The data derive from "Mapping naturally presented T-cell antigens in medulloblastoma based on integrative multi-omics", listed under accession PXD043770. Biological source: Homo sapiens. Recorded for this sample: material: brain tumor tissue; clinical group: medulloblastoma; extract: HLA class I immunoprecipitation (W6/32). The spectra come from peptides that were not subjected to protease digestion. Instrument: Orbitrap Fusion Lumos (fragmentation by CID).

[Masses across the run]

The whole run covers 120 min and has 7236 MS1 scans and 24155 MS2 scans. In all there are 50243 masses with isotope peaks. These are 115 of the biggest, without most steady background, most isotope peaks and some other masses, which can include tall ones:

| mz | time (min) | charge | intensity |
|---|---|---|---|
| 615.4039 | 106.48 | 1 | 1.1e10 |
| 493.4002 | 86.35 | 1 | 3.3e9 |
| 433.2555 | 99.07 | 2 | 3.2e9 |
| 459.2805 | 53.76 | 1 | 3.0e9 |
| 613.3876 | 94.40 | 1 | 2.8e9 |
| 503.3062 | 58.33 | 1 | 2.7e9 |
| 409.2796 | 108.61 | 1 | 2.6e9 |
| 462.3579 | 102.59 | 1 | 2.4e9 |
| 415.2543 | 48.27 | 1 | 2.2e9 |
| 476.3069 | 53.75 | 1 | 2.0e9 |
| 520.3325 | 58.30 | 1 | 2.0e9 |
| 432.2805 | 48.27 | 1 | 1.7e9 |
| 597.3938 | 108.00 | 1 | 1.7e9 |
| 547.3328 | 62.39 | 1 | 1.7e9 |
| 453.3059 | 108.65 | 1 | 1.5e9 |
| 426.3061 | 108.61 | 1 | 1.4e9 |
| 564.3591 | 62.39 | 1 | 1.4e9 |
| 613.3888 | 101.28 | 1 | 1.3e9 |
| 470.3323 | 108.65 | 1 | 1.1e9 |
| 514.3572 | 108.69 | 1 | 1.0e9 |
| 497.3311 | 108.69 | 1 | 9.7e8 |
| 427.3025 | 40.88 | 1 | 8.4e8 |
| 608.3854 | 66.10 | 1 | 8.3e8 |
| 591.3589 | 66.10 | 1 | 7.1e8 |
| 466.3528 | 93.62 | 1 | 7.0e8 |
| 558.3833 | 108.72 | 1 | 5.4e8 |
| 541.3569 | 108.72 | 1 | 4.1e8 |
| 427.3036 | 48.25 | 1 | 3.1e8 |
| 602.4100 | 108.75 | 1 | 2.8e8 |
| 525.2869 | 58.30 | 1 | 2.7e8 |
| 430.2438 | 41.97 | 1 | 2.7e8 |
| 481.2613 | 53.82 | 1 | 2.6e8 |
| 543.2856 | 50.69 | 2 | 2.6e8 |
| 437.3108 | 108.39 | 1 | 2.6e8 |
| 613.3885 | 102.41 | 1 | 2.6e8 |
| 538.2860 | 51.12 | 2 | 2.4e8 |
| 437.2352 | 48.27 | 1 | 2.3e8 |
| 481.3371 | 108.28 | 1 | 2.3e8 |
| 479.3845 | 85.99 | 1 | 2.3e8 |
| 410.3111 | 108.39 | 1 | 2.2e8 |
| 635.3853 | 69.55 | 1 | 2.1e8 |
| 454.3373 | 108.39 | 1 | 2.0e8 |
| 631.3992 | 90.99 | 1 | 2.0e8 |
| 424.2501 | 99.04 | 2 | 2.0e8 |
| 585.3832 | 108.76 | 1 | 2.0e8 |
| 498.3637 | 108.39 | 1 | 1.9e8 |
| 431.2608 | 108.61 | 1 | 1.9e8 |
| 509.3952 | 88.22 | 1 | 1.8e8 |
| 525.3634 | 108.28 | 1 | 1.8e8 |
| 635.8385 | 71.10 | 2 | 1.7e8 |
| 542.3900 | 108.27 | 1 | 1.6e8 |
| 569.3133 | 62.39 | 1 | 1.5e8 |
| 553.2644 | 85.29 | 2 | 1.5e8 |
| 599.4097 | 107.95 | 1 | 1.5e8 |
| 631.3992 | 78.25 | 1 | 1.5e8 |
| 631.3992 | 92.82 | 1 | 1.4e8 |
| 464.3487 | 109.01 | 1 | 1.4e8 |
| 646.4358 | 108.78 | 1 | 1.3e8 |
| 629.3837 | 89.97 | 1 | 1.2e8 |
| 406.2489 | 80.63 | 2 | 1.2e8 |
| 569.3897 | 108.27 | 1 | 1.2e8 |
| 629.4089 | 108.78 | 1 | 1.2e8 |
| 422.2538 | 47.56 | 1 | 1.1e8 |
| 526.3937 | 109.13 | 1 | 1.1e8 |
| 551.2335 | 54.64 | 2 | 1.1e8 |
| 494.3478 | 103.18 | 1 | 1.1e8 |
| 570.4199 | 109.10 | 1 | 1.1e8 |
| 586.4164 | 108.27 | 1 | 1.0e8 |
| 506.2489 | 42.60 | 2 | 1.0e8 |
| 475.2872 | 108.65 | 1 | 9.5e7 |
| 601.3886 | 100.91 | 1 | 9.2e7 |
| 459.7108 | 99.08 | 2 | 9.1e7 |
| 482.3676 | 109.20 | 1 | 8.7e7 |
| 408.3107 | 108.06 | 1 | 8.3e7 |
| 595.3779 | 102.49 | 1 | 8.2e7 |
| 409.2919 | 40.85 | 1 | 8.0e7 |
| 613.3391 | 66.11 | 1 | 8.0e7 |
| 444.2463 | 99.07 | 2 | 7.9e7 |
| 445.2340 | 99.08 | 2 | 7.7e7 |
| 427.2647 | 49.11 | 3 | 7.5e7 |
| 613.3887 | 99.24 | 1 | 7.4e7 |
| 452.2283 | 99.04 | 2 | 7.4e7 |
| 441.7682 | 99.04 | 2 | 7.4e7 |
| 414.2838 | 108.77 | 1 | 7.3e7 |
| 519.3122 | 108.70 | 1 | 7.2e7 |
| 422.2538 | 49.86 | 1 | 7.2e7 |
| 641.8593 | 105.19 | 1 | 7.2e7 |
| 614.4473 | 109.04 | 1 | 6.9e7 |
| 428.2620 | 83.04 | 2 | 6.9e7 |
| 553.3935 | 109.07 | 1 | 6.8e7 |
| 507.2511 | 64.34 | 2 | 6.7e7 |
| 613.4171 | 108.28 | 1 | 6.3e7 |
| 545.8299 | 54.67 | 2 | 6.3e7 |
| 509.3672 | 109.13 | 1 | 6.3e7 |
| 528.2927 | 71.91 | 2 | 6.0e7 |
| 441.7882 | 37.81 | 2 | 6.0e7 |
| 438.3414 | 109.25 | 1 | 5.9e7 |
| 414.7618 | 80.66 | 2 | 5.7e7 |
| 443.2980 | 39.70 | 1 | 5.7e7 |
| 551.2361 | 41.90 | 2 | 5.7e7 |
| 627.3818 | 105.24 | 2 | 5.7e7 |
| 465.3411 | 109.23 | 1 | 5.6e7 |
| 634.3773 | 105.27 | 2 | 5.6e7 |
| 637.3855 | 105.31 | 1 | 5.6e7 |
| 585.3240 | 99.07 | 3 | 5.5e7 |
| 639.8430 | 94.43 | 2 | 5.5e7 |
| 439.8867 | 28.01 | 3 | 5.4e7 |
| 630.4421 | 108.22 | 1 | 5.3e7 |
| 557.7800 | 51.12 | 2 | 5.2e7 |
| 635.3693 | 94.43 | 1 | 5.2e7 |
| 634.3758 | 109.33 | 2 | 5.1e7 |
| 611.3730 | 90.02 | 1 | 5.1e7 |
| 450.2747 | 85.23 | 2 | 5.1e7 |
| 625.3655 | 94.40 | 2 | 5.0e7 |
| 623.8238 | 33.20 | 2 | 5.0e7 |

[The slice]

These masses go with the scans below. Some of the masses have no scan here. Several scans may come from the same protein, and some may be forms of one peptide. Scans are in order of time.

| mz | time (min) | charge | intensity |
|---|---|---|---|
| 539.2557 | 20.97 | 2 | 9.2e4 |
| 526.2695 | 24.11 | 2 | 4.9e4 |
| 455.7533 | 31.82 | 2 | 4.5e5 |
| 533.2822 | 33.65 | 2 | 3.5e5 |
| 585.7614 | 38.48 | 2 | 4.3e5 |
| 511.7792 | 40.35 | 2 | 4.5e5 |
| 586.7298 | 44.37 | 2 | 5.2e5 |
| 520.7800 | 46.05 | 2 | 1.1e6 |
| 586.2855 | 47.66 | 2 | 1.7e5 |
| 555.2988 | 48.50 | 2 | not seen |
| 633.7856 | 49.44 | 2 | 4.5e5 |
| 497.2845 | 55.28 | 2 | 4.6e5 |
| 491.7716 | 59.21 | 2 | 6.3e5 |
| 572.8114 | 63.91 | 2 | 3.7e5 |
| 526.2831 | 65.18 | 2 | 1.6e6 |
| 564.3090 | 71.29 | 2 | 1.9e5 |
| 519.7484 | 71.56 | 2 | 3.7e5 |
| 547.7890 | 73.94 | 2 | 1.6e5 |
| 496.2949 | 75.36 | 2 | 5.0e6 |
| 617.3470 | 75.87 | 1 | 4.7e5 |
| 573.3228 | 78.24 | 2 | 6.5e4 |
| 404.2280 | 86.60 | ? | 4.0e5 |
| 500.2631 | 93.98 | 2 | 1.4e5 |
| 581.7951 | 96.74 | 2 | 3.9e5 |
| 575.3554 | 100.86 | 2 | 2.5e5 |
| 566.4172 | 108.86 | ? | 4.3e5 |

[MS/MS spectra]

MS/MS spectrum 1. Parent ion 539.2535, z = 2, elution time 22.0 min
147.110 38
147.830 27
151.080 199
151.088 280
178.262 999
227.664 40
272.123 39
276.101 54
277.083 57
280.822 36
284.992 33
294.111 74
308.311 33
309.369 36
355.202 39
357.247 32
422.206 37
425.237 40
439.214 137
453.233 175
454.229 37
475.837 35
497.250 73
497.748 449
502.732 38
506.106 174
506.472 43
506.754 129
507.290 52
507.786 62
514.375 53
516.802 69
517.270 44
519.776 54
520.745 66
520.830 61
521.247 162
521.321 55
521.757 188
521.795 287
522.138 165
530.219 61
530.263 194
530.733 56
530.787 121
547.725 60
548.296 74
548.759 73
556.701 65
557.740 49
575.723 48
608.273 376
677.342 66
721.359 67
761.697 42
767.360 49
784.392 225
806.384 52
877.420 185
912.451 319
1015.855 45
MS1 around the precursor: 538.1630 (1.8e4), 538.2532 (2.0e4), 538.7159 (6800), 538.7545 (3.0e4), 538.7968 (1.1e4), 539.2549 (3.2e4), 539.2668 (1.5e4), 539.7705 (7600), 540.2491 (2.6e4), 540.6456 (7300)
Marked peaks:
| m/z | ion |
|---|---|
| 294.11 | y2+ |
| 677.34 | y5+ |
| 806.38 | y6+ |
| 877.42 | y7+ |
| 439.21 | y7++ |
| 272.12 | b3+ |
| 784.39 | b7+ |
| 912.45 | b8+ |
| 276.10 | y2-H2O+ |
| 277.08 | y2-NH3+ |
| 767.36 | b7-NH3+ |
| 530.73 | prec-NH3++ |
Top candidate: AEAENRLQM(+15.99) [firm, 98%]
From: Putative nucleotidyltransferase MAB21L1 (MAB21L1, Q13394)

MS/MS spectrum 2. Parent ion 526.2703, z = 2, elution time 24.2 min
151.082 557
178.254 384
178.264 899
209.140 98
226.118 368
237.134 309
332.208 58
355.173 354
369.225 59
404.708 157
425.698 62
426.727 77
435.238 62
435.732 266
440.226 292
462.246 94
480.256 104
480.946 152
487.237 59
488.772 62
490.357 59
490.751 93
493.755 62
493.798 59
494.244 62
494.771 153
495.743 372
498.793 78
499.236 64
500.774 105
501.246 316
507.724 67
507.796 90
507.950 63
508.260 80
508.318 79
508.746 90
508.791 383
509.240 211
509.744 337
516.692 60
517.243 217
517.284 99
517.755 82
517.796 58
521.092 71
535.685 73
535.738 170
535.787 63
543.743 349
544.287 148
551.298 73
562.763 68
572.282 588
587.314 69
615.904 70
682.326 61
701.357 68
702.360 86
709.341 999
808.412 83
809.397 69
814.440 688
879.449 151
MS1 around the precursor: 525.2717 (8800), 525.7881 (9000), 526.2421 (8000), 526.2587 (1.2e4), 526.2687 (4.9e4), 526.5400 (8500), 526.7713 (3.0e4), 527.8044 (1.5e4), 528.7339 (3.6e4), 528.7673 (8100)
Marked peaks:
| m/z | ion |
|---|---|
| 501.25 | y3+ |
| 572.28 | y4+ |
| 709.34 | y5+ |
| 355.17 | y5++ |
| 808.41 | y6+ |
| 404.71 | y6++ |
| 879.45 | y7+ |
| 440.23 | y7++ |
| 490.75 | y8++ |
| 480.26 | b5+ |
| 551.30 | b6+ |
| 435.73 | b8++ |
| 226.12 | b3-H2O+ |
| 462.25 | b5-H2O+ |
| 426.73 | b8-H2O++ |
| 517.76 | prec-NH3++ |
Top candidate: ATAVHAYRY [firm, 99%]
From: FK506-binding protein 15 (FKBP15, Q5T1M5)

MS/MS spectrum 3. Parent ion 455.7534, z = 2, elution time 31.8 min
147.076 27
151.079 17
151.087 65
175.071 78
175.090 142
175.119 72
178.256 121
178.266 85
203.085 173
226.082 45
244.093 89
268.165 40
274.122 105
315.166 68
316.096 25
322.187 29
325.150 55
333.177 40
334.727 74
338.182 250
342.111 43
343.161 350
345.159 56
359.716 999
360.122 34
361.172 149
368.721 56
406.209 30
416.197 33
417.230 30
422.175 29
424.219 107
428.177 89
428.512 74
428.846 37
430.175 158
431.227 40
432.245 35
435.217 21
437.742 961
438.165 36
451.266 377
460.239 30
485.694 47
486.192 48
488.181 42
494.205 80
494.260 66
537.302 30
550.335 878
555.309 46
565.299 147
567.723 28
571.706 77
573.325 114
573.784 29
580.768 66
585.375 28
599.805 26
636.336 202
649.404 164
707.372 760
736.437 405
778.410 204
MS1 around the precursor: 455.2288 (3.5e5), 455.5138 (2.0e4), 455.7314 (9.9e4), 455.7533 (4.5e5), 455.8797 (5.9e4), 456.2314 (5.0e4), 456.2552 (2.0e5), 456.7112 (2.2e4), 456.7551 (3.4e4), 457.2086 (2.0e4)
Marked peaks:
| m/z | ion |
|---|---|
| 338.18 | y2+ |
| 451.27 | y3+ |
| 550.34 | y4+ |
| 649.40 | y5+ |
| 736.44 | y6+ |
| 368.72 | y6++ |
| 175.07 | b2+ |
| 361.17 | b4+ |
| 460.24 | b5+ |
| 573.33 | b6+ |
| 359.72 | y6-H2O++ |
| 244.09 | b3-H2O+ |
| 343.16 | b4-H2O+ |
| 555.31 | b6-H2O+ |
| 147.08 | a2+ |
| 333.18 | a4+ |
| 432.25 | a5+ |
Top candidate: SSSVVLRY [good, 95%]
From: Protein FAM78A (FAM78A, Q5JUQ0)
Probable second peptide in the scan: MAAAAFAEK, charge 2, m/z 455.23; its peaks: b2+ 203.09, b3+ 274.12, b4+ 345.16, b5+ 416.20, y4+ 494.26, y5+ 565.30, y6+ 636.34, y7+ 707.37, y8+ 778.41

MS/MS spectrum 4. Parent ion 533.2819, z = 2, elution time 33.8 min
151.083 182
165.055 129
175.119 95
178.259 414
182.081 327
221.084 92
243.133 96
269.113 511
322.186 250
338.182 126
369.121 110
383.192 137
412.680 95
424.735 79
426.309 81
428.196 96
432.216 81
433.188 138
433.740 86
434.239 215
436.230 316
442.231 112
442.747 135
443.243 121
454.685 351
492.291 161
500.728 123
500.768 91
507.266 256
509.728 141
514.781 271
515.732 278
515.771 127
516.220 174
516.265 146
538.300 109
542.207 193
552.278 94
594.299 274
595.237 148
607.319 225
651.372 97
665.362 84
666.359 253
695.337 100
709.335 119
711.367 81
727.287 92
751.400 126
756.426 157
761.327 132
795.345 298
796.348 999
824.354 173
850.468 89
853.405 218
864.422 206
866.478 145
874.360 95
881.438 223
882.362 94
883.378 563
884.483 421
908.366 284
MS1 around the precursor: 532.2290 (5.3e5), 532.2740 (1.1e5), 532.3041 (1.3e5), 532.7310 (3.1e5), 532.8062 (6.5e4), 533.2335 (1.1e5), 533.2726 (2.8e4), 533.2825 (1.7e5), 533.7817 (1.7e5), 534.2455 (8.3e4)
Marked peaks:
| m/z | ion |
|---|---|
| 182.08 | y1+ |
| 552.28 | y4+ |
| 665.36 | y5+ |
| 881.44 | y7+ |
| 756.43 | b7+ |
| 884.48 | b8+ |
| 442.75 | b8++ |
| 432.22 | y7-H2O++ |
| 383.19 | b4-H2O+ |
| 866.48 | b8-H2O+ |
| 433.74 | b8-H2O++ |
Top candidate: LASELNKQY [firm, 98%]
From: Chromodomain-helicase-DNA-binding protein 2 (CHD2, O14647)

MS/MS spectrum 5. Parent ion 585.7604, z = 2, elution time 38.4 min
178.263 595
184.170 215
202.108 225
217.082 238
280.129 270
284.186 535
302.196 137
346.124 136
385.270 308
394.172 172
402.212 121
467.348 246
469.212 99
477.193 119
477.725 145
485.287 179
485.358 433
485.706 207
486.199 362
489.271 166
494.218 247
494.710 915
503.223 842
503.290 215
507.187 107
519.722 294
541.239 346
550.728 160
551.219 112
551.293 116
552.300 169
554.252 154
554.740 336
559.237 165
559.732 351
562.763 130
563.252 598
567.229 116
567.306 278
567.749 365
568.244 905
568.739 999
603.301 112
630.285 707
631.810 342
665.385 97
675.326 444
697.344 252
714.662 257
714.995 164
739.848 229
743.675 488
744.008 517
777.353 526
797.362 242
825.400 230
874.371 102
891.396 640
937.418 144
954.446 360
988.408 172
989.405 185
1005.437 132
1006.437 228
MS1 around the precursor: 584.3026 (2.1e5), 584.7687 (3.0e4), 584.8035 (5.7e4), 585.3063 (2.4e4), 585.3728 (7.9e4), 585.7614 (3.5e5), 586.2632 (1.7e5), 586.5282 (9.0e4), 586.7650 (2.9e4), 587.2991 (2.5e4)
Marked peaks:
| m/z | ion |
|---|---|
| 280.13 | y2+ |
| 394.17 | y3+ |
| 541.24 | y4+ |
| 697.34 | y5+ |
| 825.40 | y6+ |
| 954.45 | y7+ |
| 477.73 | y7++ |
| 217.08 | b2+ |
| 346.12 | b3+ |
| 630.29 | b5+ |
| 777.35 | b6+ |
| 891.40 | b7+ |
| 1005.44 | b8+ |
| 503.22 | b8++ |
| 937.42 | y7-NH3+ |
| 469.21 | y7-NH3++ |
| 874.37 | b7-NH3+ |
| 988.41 | b8-NH3+ |
| 494.22 | b8-H2O++ |
| 494.71 | b8-NH3++ |
| 989.41 | b8-NH3+ 13C |
Top candidate: SEEQRFNNF [firm, 99%]
From: X-ray repair cross-complementing protein 5 (XRCC5, P13010)

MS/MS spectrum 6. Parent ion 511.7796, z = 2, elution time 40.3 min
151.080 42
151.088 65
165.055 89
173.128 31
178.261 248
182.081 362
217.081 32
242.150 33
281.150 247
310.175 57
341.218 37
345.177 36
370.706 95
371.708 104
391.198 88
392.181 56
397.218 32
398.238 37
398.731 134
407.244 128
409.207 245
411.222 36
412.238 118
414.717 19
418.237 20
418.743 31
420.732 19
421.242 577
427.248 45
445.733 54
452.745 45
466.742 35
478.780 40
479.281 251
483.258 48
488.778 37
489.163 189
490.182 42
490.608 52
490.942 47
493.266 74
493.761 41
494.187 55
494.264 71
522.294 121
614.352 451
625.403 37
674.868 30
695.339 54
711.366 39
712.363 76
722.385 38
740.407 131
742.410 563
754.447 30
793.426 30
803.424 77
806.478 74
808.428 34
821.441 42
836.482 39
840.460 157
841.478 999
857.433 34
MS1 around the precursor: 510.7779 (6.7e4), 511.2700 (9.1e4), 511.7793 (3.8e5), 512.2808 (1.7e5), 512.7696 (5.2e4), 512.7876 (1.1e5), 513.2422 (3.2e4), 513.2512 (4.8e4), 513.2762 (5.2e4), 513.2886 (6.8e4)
Marked peaks:
| m/z | ion |
|---|---|
| 182.08 | y1+ |
| 281.15 | y2+ |
| 409.21 | y3+ |
| 522.29 | y4+ |
| 806.48 | y7+ |
| 217.08 | b2+ |
| 345.18 | b3+ |
| 614.35 | b6+ |
| 742.41 | b7+ |
| 371.71 | b7++ |
| 841.48 | b8+ |
| 421.24 | b8++ |
| 391.20 | y3-H2O+ |
| 392.18 | y3-NH3+ |
| 483.26 | b5-H2O+ |
| 412.24 | b8-H2O++ |
| 242.15 | IQ internal |
| 341.22 | VIQ internal |
| 398.24 | GVIQ internal |
Top candidate: SEKGVIQVY [firm, 99%]
From: Nuclear pore complex protein Nup155 (NUP155, O75694)

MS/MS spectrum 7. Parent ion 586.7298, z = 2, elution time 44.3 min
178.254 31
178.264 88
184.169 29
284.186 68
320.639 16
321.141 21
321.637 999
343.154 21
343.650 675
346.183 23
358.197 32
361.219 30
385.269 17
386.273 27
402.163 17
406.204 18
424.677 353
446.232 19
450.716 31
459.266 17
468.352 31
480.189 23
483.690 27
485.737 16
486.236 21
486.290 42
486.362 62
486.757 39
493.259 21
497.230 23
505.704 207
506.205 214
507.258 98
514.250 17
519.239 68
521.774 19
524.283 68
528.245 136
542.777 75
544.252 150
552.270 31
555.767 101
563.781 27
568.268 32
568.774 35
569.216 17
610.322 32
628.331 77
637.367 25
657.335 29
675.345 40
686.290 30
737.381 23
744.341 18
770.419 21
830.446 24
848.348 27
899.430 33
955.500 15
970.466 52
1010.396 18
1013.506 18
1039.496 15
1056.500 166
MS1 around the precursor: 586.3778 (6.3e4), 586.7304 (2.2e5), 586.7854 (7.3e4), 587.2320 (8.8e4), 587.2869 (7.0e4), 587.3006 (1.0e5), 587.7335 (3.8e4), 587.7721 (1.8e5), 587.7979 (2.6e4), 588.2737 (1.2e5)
Marked peaks: none
Top candidate: unknown

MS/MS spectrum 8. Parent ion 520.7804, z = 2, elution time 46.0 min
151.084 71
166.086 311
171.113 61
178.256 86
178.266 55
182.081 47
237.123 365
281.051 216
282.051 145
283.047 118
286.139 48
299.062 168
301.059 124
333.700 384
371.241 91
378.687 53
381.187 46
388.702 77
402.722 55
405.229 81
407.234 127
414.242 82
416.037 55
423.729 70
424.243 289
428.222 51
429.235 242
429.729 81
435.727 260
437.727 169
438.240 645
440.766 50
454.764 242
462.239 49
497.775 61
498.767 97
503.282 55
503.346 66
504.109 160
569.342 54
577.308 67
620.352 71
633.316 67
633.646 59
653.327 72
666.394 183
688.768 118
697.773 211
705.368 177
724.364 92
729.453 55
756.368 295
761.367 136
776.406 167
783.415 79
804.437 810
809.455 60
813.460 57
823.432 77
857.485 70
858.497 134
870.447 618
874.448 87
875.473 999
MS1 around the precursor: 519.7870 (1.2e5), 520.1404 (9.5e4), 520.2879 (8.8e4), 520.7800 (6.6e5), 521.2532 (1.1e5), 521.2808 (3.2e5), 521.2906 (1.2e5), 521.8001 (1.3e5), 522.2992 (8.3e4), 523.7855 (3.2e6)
Marked peaks:
| m/z | ion |
|---|---|
| 166.09 | y1+ |
| 237.12 | y2+ |
| 620.35 | y5+ |
| 783.42 | y6+ |
| 870.45 | y7+ |
| 435.73 | y7++ |
| 171.11 | b2+ |
| 577.31 | b5+ |
| 705.37 | b6+ |
| 804.44 | b7+ |
| 402.72 | b7++ |
| 875.47 | b8+ |
| 438.24 | b8++ |
| 429.24 | b8-H2O++ |
| 429.73 | b8-NH3++ |
Top candidate: AVSYRQVAF [firm, 99%]
From: Phosphatidylinositol-binding clathrin assembly protein (PICALM, Q13492)

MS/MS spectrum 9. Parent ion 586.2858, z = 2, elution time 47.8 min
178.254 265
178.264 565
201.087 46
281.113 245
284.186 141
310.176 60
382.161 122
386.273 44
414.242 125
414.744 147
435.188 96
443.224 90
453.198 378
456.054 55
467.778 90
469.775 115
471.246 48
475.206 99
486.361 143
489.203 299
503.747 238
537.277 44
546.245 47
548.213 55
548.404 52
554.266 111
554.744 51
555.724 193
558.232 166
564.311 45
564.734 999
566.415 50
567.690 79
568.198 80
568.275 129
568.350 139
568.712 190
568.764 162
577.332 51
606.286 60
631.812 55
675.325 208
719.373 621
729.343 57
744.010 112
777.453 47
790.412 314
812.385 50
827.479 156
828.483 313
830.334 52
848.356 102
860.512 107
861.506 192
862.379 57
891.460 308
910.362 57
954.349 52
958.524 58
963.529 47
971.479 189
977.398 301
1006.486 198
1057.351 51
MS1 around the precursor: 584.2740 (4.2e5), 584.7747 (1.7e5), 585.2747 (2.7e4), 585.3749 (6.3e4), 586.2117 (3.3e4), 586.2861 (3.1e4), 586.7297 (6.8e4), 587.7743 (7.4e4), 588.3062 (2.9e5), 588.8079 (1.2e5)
Marked peaks:
| m/z | ion |
|---|---|
| 281.11 | y2+ |
| 382.16 | y3+ |
| 453.20 | y4+ |
| 729.34 | y6+ |
| 971.48 | y8+ |
| 201.09 | b2+ |
| 443.22 | b4+ |
| 606.29 | b5+ |
| 719.37 | b6+ |
| 790.41 | b7+ |
| 891.46 | b8+ |
| 1006.49 | b9+ |
| 503.75 | b9++ |
| 435.19 | y4-H2O+ |
Top candidate: AENKYIATDF [firm, 99%]
From: Nardilysin (NRDC, O43847)

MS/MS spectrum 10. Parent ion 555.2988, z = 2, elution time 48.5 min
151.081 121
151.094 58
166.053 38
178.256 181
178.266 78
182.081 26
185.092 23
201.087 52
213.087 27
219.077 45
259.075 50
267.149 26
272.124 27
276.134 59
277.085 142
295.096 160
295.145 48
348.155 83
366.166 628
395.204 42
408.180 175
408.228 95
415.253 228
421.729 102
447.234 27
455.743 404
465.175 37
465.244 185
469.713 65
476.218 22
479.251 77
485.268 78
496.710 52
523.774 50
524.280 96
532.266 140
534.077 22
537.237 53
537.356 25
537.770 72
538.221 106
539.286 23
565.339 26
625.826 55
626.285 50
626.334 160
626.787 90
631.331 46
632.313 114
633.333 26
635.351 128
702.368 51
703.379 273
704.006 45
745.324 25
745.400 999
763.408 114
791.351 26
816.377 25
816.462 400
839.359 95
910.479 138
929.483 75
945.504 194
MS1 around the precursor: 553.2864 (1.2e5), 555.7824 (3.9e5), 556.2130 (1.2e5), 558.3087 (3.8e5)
Marked peaks:
| m/z | ion |
|---|---|
| 182.08 | y1+ |
| 395.20 | y3+ |
| 532.27 | y4+ |
| 631.33 | y5+ |
| 702.37 | y6+ |
| 295.15 | b2+ |
| 408.23 | b3+ |
| 267.15 | a2+ |
Top candidate: FFLAVHGRY [good, 90%]
From: Receptor activity-modifying protein 1 (RAMP1, O60894)

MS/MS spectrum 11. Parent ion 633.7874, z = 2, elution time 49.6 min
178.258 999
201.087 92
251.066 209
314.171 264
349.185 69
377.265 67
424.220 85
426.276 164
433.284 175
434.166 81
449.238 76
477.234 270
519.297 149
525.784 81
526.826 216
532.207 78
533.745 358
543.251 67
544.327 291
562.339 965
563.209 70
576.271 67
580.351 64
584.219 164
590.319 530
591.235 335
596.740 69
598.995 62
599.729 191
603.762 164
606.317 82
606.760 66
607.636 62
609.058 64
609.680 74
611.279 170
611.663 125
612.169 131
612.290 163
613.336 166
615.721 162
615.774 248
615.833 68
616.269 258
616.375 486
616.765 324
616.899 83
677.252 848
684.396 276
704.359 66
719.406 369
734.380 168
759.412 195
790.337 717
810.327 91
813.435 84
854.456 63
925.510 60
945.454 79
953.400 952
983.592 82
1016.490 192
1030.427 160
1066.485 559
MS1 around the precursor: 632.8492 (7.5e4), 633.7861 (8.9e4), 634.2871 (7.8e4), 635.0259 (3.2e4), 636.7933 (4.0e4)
Marked peaks:
| m/z | ion |
|---|---|
| 434.17 | y3+ |
| 563.21 | y4+ |
| 677.25 | y5+ |
| 790.34 | y6+ |
| 953.40 | y7+ |
| 1066.49 | y8+ |
| 533.75 | y8++ |
| 201.09 | b2+ |
| 314.17 | b3+ |
| 477.23 | b4+ |
| 590.32 | b5+ |
| 704.36 | b6+ |
| 543.25 | b9++ |
| 449.24 | a4+ |
Top candidate: AELYINEHDY [firm, 99%]
From: ER membrane protein complex subunit 2 (EMC2, Q15006)

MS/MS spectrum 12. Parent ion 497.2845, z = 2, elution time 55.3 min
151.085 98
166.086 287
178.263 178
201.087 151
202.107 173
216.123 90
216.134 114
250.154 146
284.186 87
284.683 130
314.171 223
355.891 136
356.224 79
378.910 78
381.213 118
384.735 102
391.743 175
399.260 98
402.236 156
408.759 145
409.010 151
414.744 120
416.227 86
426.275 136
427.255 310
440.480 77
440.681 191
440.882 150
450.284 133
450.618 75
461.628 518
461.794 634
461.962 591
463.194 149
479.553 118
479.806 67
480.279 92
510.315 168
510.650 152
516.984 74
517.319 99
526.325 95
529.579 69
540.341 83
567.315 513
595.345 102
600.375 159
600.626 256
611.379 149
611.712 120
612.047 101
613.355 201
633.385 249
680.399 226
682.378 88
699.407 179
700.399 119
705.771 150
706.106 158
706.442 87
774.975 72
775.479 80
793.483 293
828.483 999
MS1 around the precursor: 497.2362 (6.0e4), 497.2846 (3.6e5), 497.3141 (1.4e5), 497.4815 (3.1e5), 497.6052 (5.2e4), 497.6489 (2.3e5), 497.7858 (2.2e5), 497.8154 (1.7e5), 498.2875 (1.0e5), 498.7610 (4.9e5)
Marked peaks:
| m/z | ion |
|---|---|
| 166.09 | y1+ |
| 381.21 | y3+ |
| 480.28 | y4+ |
| 567.32 | y5+ |
| 680.40 | y6+ |
| 793.48 | y7+ |
| 201.09 | b2+ |
| 314.17 | b3+ |
| 427.26 | b4+ |
| 613.36 | b6+ |
| 828.48 | b8+ |
| 414.74 | b8++ |
| 595.35 | b6-H2O+ |
| 682.38 | b7-H2O+ |
| 399.26 | a4+ |
| 402.24 | SVSK internal |
Top candidate: AELISVSKF [firm, 99%]
From: Scavenger receptor cysteine-rich type 1 protein M130 (CD163, Q86VB7)

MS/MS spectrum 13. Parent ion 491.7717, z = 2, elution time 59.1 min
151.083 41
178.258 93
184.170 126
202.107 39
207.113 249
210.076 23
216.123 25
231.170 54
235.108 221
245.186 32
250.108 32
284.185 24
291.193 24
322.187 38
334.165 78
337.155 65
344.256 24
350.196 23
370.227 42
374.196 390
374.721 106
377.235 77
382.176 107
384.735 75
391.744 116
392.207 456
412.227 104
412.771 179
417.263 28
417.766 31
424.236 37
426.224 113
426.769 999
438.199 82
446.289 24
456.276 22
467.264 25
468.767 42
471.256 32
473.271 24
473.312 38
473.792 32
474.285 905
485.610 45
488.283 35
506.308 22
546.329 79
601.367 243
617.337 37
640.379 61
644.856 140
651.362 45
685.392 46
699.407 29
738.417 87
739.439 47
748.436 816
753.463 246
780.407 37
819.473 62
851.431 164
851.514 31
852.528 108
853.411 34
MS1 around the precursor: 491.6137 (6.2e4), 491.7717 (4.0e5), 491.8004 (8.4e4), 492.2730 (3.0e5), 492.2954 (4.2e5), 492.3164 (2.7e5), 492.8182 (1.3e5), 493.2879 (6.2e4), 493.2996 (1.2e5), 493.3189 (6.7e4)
Marked peaks:
| m/z | ion |
|---|---|
| 488.28 | y4+ |
| 601.37 | y5+ |
| 748.44 | y6+ |
| 374.72 | y6++ |
| 819.47 | y7+ |
| 235.11 | b2+ |
| 382.18 | b3+ |
| 651.36 | b5+ |
| 780.41 | b6+ |
| 426.22 | b7++ |
| 471.26 | y4-NH3+ |
| 207.11 | a2+ |
| 417.26 | FLR internal |
Top candidate: YAFLREAL [firm, 99%]
From: Leucine-rich repeat-containing protein 14 (LRRC14, Q15048)

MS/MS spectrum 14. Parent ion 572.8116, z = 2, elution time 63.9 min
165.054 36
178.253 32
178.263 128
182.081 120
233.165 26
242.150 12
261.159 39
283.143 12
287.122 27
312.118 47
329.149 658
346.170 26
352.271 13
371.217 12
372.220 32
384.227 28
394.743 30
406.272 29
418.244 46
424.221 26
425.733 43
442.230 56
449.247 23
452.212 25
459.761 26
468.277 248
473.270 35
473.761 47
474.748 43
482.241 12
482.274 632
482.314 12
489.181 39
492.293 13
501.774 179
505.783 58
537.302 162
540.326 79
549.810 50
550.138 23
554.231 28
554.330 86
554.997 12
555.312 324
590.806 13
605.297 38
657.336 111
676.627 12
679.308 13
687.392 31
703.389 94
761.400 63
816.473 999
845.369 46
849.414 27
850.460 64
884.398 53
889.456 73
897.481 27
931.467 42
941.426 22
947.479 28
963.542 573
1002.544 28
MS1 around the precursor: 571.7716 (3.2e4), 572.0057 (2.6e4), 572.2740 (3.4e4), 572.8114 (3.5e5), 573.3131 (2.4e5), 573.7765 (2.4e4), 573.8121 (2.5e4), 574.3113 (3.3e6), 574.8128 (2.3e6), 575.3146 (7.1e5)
Marked peaks:
| m/z | ion |
|---|---|
| 182.08 | y1+ |
| 329.15 | y2+ |
| 442.23 | y3+ |
| 605.30 | y4+ |
| 761.40 | y5+ |
| 889.46 | y6+ |
| 1002.54 | y7+ |
| 501.77 | y7++ |
| 384.23 | b4+ |
| 540.33 | b5+ |
| 703.39 | b6+ |
| 816.47 | b7+ |
| 963.54 | b8+ |
| 482.27 | b8++ |
| 424.22 | y3-H2O+ |
| 473.27 | b8-H2O++ |
| 473.76 | b8-NH3++ |
| 233.17 | LF-CO internal |
| 242.15 | LQ internal |
| 261.16 | LF internal |
Top candidate: AALQRYLFY [firm, 99%]
From: E3 ubiquitin-protein ligase ARIH1 (ARIH1, Q9Y4X5)

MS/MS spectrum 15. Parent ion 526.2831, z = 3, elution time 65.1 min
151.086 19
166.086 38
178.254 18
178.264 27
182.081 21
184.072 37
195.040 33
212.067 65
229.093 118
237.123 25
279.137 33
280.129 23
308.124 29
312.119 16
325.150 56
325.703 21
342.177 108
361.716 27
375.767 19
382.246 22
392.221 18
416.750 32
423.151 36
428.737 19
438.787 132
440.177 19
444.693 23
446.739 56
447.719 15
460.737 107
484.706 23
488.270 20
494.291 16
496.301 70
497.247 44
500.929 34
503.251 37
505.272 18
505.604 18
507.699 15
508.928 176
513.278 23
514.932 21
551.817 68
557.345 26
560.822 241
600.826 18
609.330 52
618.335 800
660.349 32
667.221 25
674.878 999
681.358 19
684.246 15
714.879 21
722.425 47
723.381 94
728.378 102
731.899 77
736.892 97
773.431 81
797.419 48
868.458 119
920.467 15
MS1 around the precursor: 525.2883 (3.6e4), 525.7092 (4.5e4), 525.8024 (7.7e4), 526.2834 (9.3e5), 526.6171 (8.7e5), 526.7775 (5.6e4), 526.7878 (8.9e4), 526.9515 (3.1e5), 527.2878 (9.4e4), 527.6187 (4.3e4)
Marked peaks:
| m/z | ion |
|---|---|
| 182.08 | y1+ |
| 325.70 | y5++ |
| 382.25 | y6++ |
| 438.79 | y7++ |
| 496.30 | y8++ |
| 560.82 | y9++ |
| 618.34 | y10++ |
| 674.88 | y11++ |
| 731.90 | y12++ |
| 488.27 | y12+++ |
| 229.09 | b2+ |
| 342.18 | b3+ |
| 551.82 | y9-H2O++ |
| 609.33 | y10-H2O++ |
| 723.38 | y12-NH3++ |
| 212.07 | b2-NH3+ |
| 325.15 | b3-NH3+ |
| 440.18 | b4-NH3+ |
| 684.25 | b6-NH3+ |
Top candidate: NNLDEDLIRKLAY [firm, 99%]
From: Ubiquitin-like modifier-activating enzyme 1 (UBA1, P22314)
Probable second peptide in the scan: AARDVFLM(+15.99)L, charge 2, m/z 526.28; its peaks: y2+ 279.14, y3+ 392.22, b5+ 513.28, b6+ 660.35, b7+ 773.43, b8+ 920.47

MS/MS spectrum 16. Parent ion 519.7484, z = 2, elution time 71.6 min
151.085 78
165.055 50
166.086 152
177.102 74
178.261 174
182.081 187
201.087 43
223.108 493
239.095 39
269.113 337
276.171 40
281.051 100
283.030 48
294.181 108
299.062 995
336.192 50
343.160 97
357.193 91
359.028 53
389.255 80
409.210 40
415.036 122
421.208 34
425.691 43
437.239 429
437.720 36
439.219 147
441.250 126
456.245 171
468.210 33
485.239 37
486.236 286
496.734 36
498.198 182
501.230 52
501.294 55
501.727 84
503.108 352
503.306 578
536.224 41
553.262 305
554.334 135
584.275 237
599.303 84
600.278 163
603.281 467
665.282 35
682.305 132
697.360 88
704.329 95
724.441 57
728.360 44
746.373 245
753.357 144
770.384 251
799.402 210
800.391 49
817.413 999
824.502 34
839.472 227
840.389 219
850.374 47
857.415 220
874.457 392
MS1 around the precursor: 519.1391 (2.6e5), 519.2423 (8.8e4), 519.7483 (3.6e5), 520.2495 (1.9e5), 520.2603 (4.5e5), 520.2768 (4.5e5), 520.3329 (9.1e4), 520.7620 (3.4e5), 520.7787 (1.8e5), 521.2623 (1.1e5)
Marked peaks:
| m/z | ion |
|---|---|
| 182.08 | y1+ |
| 269.11 | y2+ |
| 439.22 | y4+ |
| 553.26 | y5+ |
| 682.31 | y6+ |
| 357.19 | b3+ |
| 486.24 | b4+ |
| 600.28 | b5+ |
| 770.38 | b7+ |
| 857.42 | b8+ |
| 421.21 | y4-H2O+ |
| 665.28 | y6-NH3+ |
| 850.37 | y7-H2O+ |
| 753.36 | b7-NH3+ |
| 840.39 | b8-NH3+ |
Top candidate: GLWENGLSY [firm, 99%]
From: Mediator of RNA polymerase II transcription subunit 13-like (MED13L, Q71F56)
Probable second peptide in the scan: NEVIM(+15.99)TIGF, charge 2, m/z 520.26; its peaks: y1+ 166.09, y2+ 223.11, y3+ 336.19, b3+ 343.16, y4+ 437.24, b4+ 456.25, y5+ 584.28, b5+ 603.28, y6+ 697.36, b6+ 704.33, b7+ 817.41

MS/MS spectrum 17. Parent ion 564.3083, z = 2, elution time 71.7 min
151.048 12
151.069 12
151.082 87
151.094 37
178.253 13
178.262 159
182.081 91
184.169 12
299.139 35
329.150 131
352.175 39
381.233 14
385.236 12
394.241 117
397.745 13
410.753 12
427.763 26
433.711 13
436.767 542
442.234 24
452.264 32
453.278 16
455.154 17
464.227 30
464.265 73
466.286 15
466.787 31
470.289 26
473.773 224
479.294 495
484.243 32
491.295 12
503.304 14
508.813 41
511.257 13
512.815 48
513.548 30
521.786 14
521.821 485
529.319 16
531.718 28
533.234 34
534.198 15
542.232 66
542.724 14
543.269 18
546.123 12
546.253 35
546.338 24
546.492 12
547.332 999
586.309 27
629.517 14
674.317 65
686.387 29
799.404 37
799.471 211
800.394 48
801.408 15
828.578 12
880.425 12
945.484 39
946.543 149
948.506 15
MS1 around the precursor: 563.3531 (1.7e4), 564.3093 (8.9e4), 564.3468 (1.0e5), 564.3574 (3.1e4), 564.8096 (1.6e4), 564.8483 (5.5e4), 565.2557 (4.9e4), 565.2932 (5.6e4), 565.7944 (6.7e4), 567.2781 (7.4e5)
Marked peaks: none
Top candidate: no peptide assigned

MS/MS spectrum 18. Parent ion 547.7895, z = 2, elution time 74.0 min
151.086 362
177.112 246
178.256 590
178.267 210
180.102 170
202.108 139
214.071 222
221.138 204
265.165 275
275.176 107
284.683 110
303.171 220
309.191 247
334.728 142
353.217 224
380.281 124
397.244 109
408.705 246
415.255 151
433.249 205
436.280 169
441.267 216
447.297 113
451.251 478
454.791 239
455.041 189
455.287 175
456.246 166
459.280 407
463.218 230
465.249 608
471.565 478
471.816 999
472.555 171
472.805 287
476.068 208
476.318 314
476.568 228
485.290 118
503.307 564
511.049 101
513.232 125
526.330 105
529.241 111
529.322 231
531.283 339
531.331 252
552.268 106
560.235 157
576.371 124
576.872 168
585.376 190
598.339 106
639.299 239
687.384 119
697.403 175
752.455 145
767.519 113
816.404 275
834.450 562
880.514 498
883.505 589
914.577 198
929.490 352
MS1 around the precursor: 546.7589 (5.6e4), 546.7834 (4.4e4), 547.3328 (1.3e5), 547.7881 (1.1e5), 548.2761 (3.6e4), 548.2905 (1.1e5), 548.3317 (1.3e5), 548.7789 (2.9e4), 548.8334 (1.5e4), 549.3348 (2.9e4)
Marked peaks:
| m/z | ion |
|---|---|
| 529.32 | y4+ |
| 265.17 | y4++ |
| 687.38 | y6+ |
| 834.45 | y7+ |
| 816.40 | b7+ |
| 408.71 | b7++ |
| 929.49 | b8+ |
| 465.25 | b8++ |
| 456.25 | b8-H2O++ |
Top candidate: LM(+15.99)FTGHLLF [firm, 99%]
From: Dermatan-sulfate epimerase-like protein (DSEL, Q8IZU8)

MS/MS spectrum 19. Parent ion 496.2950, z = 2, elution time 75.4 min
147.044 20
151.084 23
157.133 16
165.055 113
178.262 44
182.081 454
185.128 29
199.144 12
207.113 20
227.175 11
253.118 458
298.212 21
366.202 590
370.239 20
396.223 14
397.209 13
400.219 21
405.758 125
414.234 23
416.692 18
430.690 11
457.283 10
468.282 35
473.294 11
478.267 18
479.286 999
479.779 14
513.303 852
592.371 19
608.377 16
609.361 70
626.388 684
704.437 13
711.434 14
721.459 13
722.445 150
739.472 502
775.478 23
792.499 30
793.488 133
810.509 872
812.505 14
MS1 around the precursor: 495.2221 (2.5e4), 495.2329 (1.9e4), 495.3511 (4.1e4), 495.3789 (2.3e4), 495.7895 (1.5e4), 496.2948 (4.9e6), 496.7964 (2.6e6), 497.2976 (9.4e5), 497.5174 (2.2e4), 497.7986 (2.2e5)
Marked peaks:
| m/z | ion |
|---|---|
| 182.08 | y1+ |
| 253.12 | y2+ |
| 366.20 | y3+ |
| 479.29 | y4+ |
| 592.37 | y5+ |
| 199.14 | b2+ |
| 400.22 | b4+ |
| 513.30 | b5+ |
| 626.39 | b6+ |
| 739.47 | b7+ |
| 810.51 | b8+ |
| 608.38 | b6-H2O+ |
| 609.36 | b6-NH3+ |
| 721.46 | b7-H2O+ |
| 722.45 | b7-NH3+ |
| 792.50 | b8-H2O+ |
| 793.49 | b8-NH3+ |
| 157.13 | LA-CO internal |
| 185.13 | LA internal |
| 227.18 | IL internal |
| 298.21 | LLA internal |
| 414.23 | VSNI internal |
Top candidate: VVSNILLAY [firm, 99%]
From: GPI inositol-deacylase (PGAP1, Q75T13)

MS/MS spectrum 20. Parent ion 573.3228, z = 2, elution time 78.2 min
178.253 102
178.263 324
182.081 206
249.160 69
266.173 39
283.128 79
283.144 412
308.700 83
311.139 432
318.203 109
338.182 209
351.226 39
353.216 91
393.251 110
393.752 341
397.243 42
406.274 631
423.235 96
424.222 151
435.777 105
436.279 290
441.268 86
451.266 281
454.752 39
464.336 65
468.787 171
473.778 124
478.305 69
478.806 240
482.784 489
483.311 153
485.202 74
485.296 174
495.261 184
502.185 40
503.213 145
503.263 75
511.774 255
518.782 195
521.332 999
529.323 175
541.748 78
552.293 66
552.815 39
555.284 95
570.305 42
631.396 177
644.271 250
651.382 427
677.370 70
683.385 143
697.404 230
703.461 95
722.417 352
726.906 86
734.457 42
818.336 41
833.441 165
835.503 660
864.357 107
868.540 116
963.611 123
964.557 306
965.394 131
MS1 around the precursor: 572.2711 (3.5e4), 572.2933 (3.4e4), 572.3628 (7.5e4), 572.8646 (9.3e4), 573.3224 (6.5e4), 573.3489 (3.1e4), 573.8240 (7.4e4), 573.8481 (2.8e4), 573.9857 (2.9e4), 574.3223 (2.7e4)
Marked peaks:
| m/z | ion |
|---|---|
| 182.08 | y1+ |
| 338.18 | y2+ |
| 451.27 | y3+ |
| 651.38 | y5+ |
| 722.42 | y6+ |
| 835.50 | y7+ |
| 311.14 | b2+ |
| 424.22 | b3+ |
| 495.26 | b4+ |
| 964.56 | b8+ |
| 482.78 | b8++ |
| 677.37 | b6-H2O+ |
| 473.78 | b8-H2O++ |
| 283.14 | a2+ |
Top candidate: YFLASILRY [firm, 99%]
From: Stearoyl-CoA desaturase 5 (SCD5, Q86SK9)

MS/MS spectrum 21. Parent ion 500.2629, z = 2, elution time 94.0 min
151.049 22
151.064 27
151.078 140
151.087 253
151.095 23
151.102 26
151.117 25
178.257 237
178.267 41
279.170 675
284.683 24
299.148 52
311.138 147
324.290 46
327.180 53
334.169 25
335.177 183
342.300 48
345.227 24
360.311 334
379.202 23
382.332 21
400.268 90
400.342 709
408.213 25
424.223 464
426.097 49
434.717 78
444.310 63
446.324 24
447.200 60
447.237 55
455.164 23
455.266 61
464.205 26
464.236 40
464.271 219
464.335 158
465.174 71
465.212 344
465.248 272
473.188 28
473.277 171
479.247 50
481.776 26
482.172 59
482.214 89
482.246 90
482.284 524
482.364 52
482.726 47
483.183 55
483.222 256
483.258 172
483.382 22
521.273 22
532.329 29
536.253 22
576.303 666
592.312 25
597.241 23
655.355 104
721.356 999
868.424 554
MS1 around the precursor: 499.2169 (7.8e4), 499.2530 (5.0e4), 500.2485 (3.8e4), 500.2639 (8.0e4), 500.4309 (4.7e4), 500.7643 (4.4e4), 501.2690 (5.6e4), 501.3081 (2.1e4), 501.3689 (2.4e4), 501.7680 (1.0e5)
Marked peaks:
| m/z | ion |
|---|---|
| 279.17 | y2+ |
| 408.21 | y3+ |
| 479.25 | y4+ |
| 576.30 | y5+ |
| 311.14 | b2+ |
| 424.22 | b3+ |
| 521.27 | b4+ |
| 592.31 | b5+ |
| 721.36 | b6+ |
| 868.42 | b7+ |
Top candidate: YFLPAEFL [firm, 99%]
From: Ester hydrolase C11orf54 (C11orf54, Q9H0W9)

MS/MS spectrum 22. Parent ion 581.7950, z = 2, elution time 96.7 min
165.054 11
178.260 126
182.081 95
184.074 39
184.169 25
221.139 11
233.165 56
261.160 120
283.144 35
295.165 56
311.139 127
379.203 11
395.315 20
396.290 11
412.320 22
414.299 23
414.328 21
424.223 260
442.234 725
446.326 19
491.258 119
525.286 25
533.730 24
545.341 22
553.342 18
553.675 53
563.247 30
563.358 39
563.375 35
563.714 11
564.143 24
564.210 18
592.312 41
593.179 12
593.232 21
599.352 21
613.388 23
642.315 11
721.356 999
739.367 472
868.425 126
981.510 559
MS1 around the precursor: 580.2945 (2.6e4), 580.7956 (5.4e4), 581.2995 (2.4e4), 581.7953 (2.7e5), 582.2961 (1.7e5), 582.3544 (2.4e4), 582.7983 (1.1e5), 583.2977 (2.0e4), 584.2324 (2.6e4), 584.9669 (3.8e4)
Compared with scan 21, this peptide measures about 163.06 Da heavier. Recurring here: scan 21's b2+, b3+, b5+, b6+ and b7+. Moved by the same mass: that scan's y2+ to 442.23 (y3+ here), y4+ to 642.32 (y5+ here), y5+ to 739.37 (y6+ here).
Marked peaks:
| m/z | ion |
|---|---|
| 182.08 | y1+ |
| 295.17 | y2+ |
| 442.23 | y3+ |
| 642.32 | y5+ |
| 739.37 | y6+ |
| 311.14 | b2+ |
| 424.22 | b3+ |
| 592.31 | b5+ |
| 721.36 | b6+ |
| 868.43 | b7+ |
| 981.51 | b8+ |
| 283.14 | a2+ |
| 233.17 | FL-CO internal |
| 261.16 | FL internal |
Top candidate: YFLPAEFLY [firm, 99%]
From: Ester hydrolase C11orf54 (C11orf54, Q9H0W9)

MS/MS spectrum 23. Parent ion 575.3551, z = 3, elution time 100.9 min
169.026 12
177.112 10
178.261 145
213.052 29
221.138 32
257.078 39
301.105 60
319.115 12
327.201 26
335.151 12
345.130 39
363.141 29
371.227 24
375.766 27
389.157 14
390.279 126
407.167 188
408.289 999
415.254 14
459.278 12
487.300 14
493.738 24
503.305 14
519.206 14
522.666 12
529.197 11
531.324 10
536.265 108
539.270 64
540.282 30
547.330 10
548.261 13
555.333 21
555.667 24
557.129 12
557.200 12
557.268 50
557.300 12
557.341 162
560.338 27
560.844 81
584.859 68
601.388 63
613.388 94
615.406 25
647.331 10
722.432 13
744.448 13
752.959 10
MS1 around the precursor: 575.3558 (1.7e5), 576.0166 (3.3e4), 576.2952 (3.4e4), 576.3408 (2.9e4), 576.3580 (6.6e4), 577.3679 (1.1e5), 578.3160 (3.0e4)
Marked peaks: none
Top candidate: no reliable match

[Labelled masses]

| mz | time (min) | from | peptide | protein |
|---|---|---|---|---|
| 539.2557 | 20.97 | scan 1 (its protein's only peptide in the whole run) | AEAENRLQM(+15.99) | MAB21L1 (rests on one peptide) |
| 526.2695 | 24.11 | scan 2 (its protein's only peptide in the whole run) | ATAVHAYRY | FKBP15 (rests on one peptide) |
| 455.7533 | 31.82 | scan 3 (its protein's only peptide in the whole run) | SSSVVLRY | FAM78A (rests on one peptide) |
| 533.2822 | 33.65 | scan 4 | LASELNKQY | CHD2 |
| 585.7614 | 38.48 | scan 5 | SEEQRFNNF | XRCC5 |
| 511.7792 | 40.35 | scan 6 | SEKGVIQVY | NUP155 |
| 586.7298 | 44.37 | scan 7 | unassigned | - |
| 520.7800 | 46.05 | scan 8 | AVSYRQVAF | PICALM |
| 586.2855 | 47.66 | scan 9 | AENKYIATDF | NRDC |
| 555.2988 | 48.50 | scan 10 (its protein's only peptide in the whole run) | FFLAVHGRY | RAMP1 (rests on one peptide) |
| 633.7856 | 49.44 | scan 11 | AELYINEHDY | EMC2 |
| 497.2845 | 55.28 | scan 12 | AELISVSKF | CD163 |
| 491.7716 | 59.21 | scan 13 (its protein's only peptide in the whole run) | YAFLREAL | LRRC14 (rests on one peptide) |
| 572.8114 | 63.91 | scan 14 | AALQRYLFY | ARIH1 |
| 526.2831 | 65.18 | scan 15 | NNLDEDLIRKLAY | UBA1 |
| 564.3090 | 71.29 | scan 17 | unassigned | - |
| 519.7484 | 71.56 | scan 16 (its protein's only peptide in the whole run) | GLWENGLSY | MED13L (rests on one peptide) |
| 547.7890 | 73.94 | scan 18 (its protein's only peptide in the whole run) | LM(+15.99)FTGHLLF | DSEL (rests on one peptide) |
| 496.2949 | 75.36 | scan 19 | VVSNILLAY | PGAP1 |
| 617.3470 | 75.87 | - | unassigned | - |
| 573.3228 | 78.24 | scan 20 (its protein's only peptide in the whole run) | YFLASILRY | SCD5 (rests on one peptide) |
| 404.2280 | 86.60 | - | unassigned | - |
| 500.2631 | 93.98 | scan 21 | YFLPAEFL | C11orf54 |
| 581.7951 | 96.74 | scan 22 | YFLPAEFLY | C11orf54 |
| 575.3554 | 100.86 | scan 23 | unassigned | - |
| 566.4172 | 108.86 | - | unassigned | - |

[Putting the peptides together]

- Scans 21 and 22: 2 peptides of Ester hydrolase C11orf54 (C11orf54, Q9H0W9). These scans cover residues 293-301 of its 315 residues.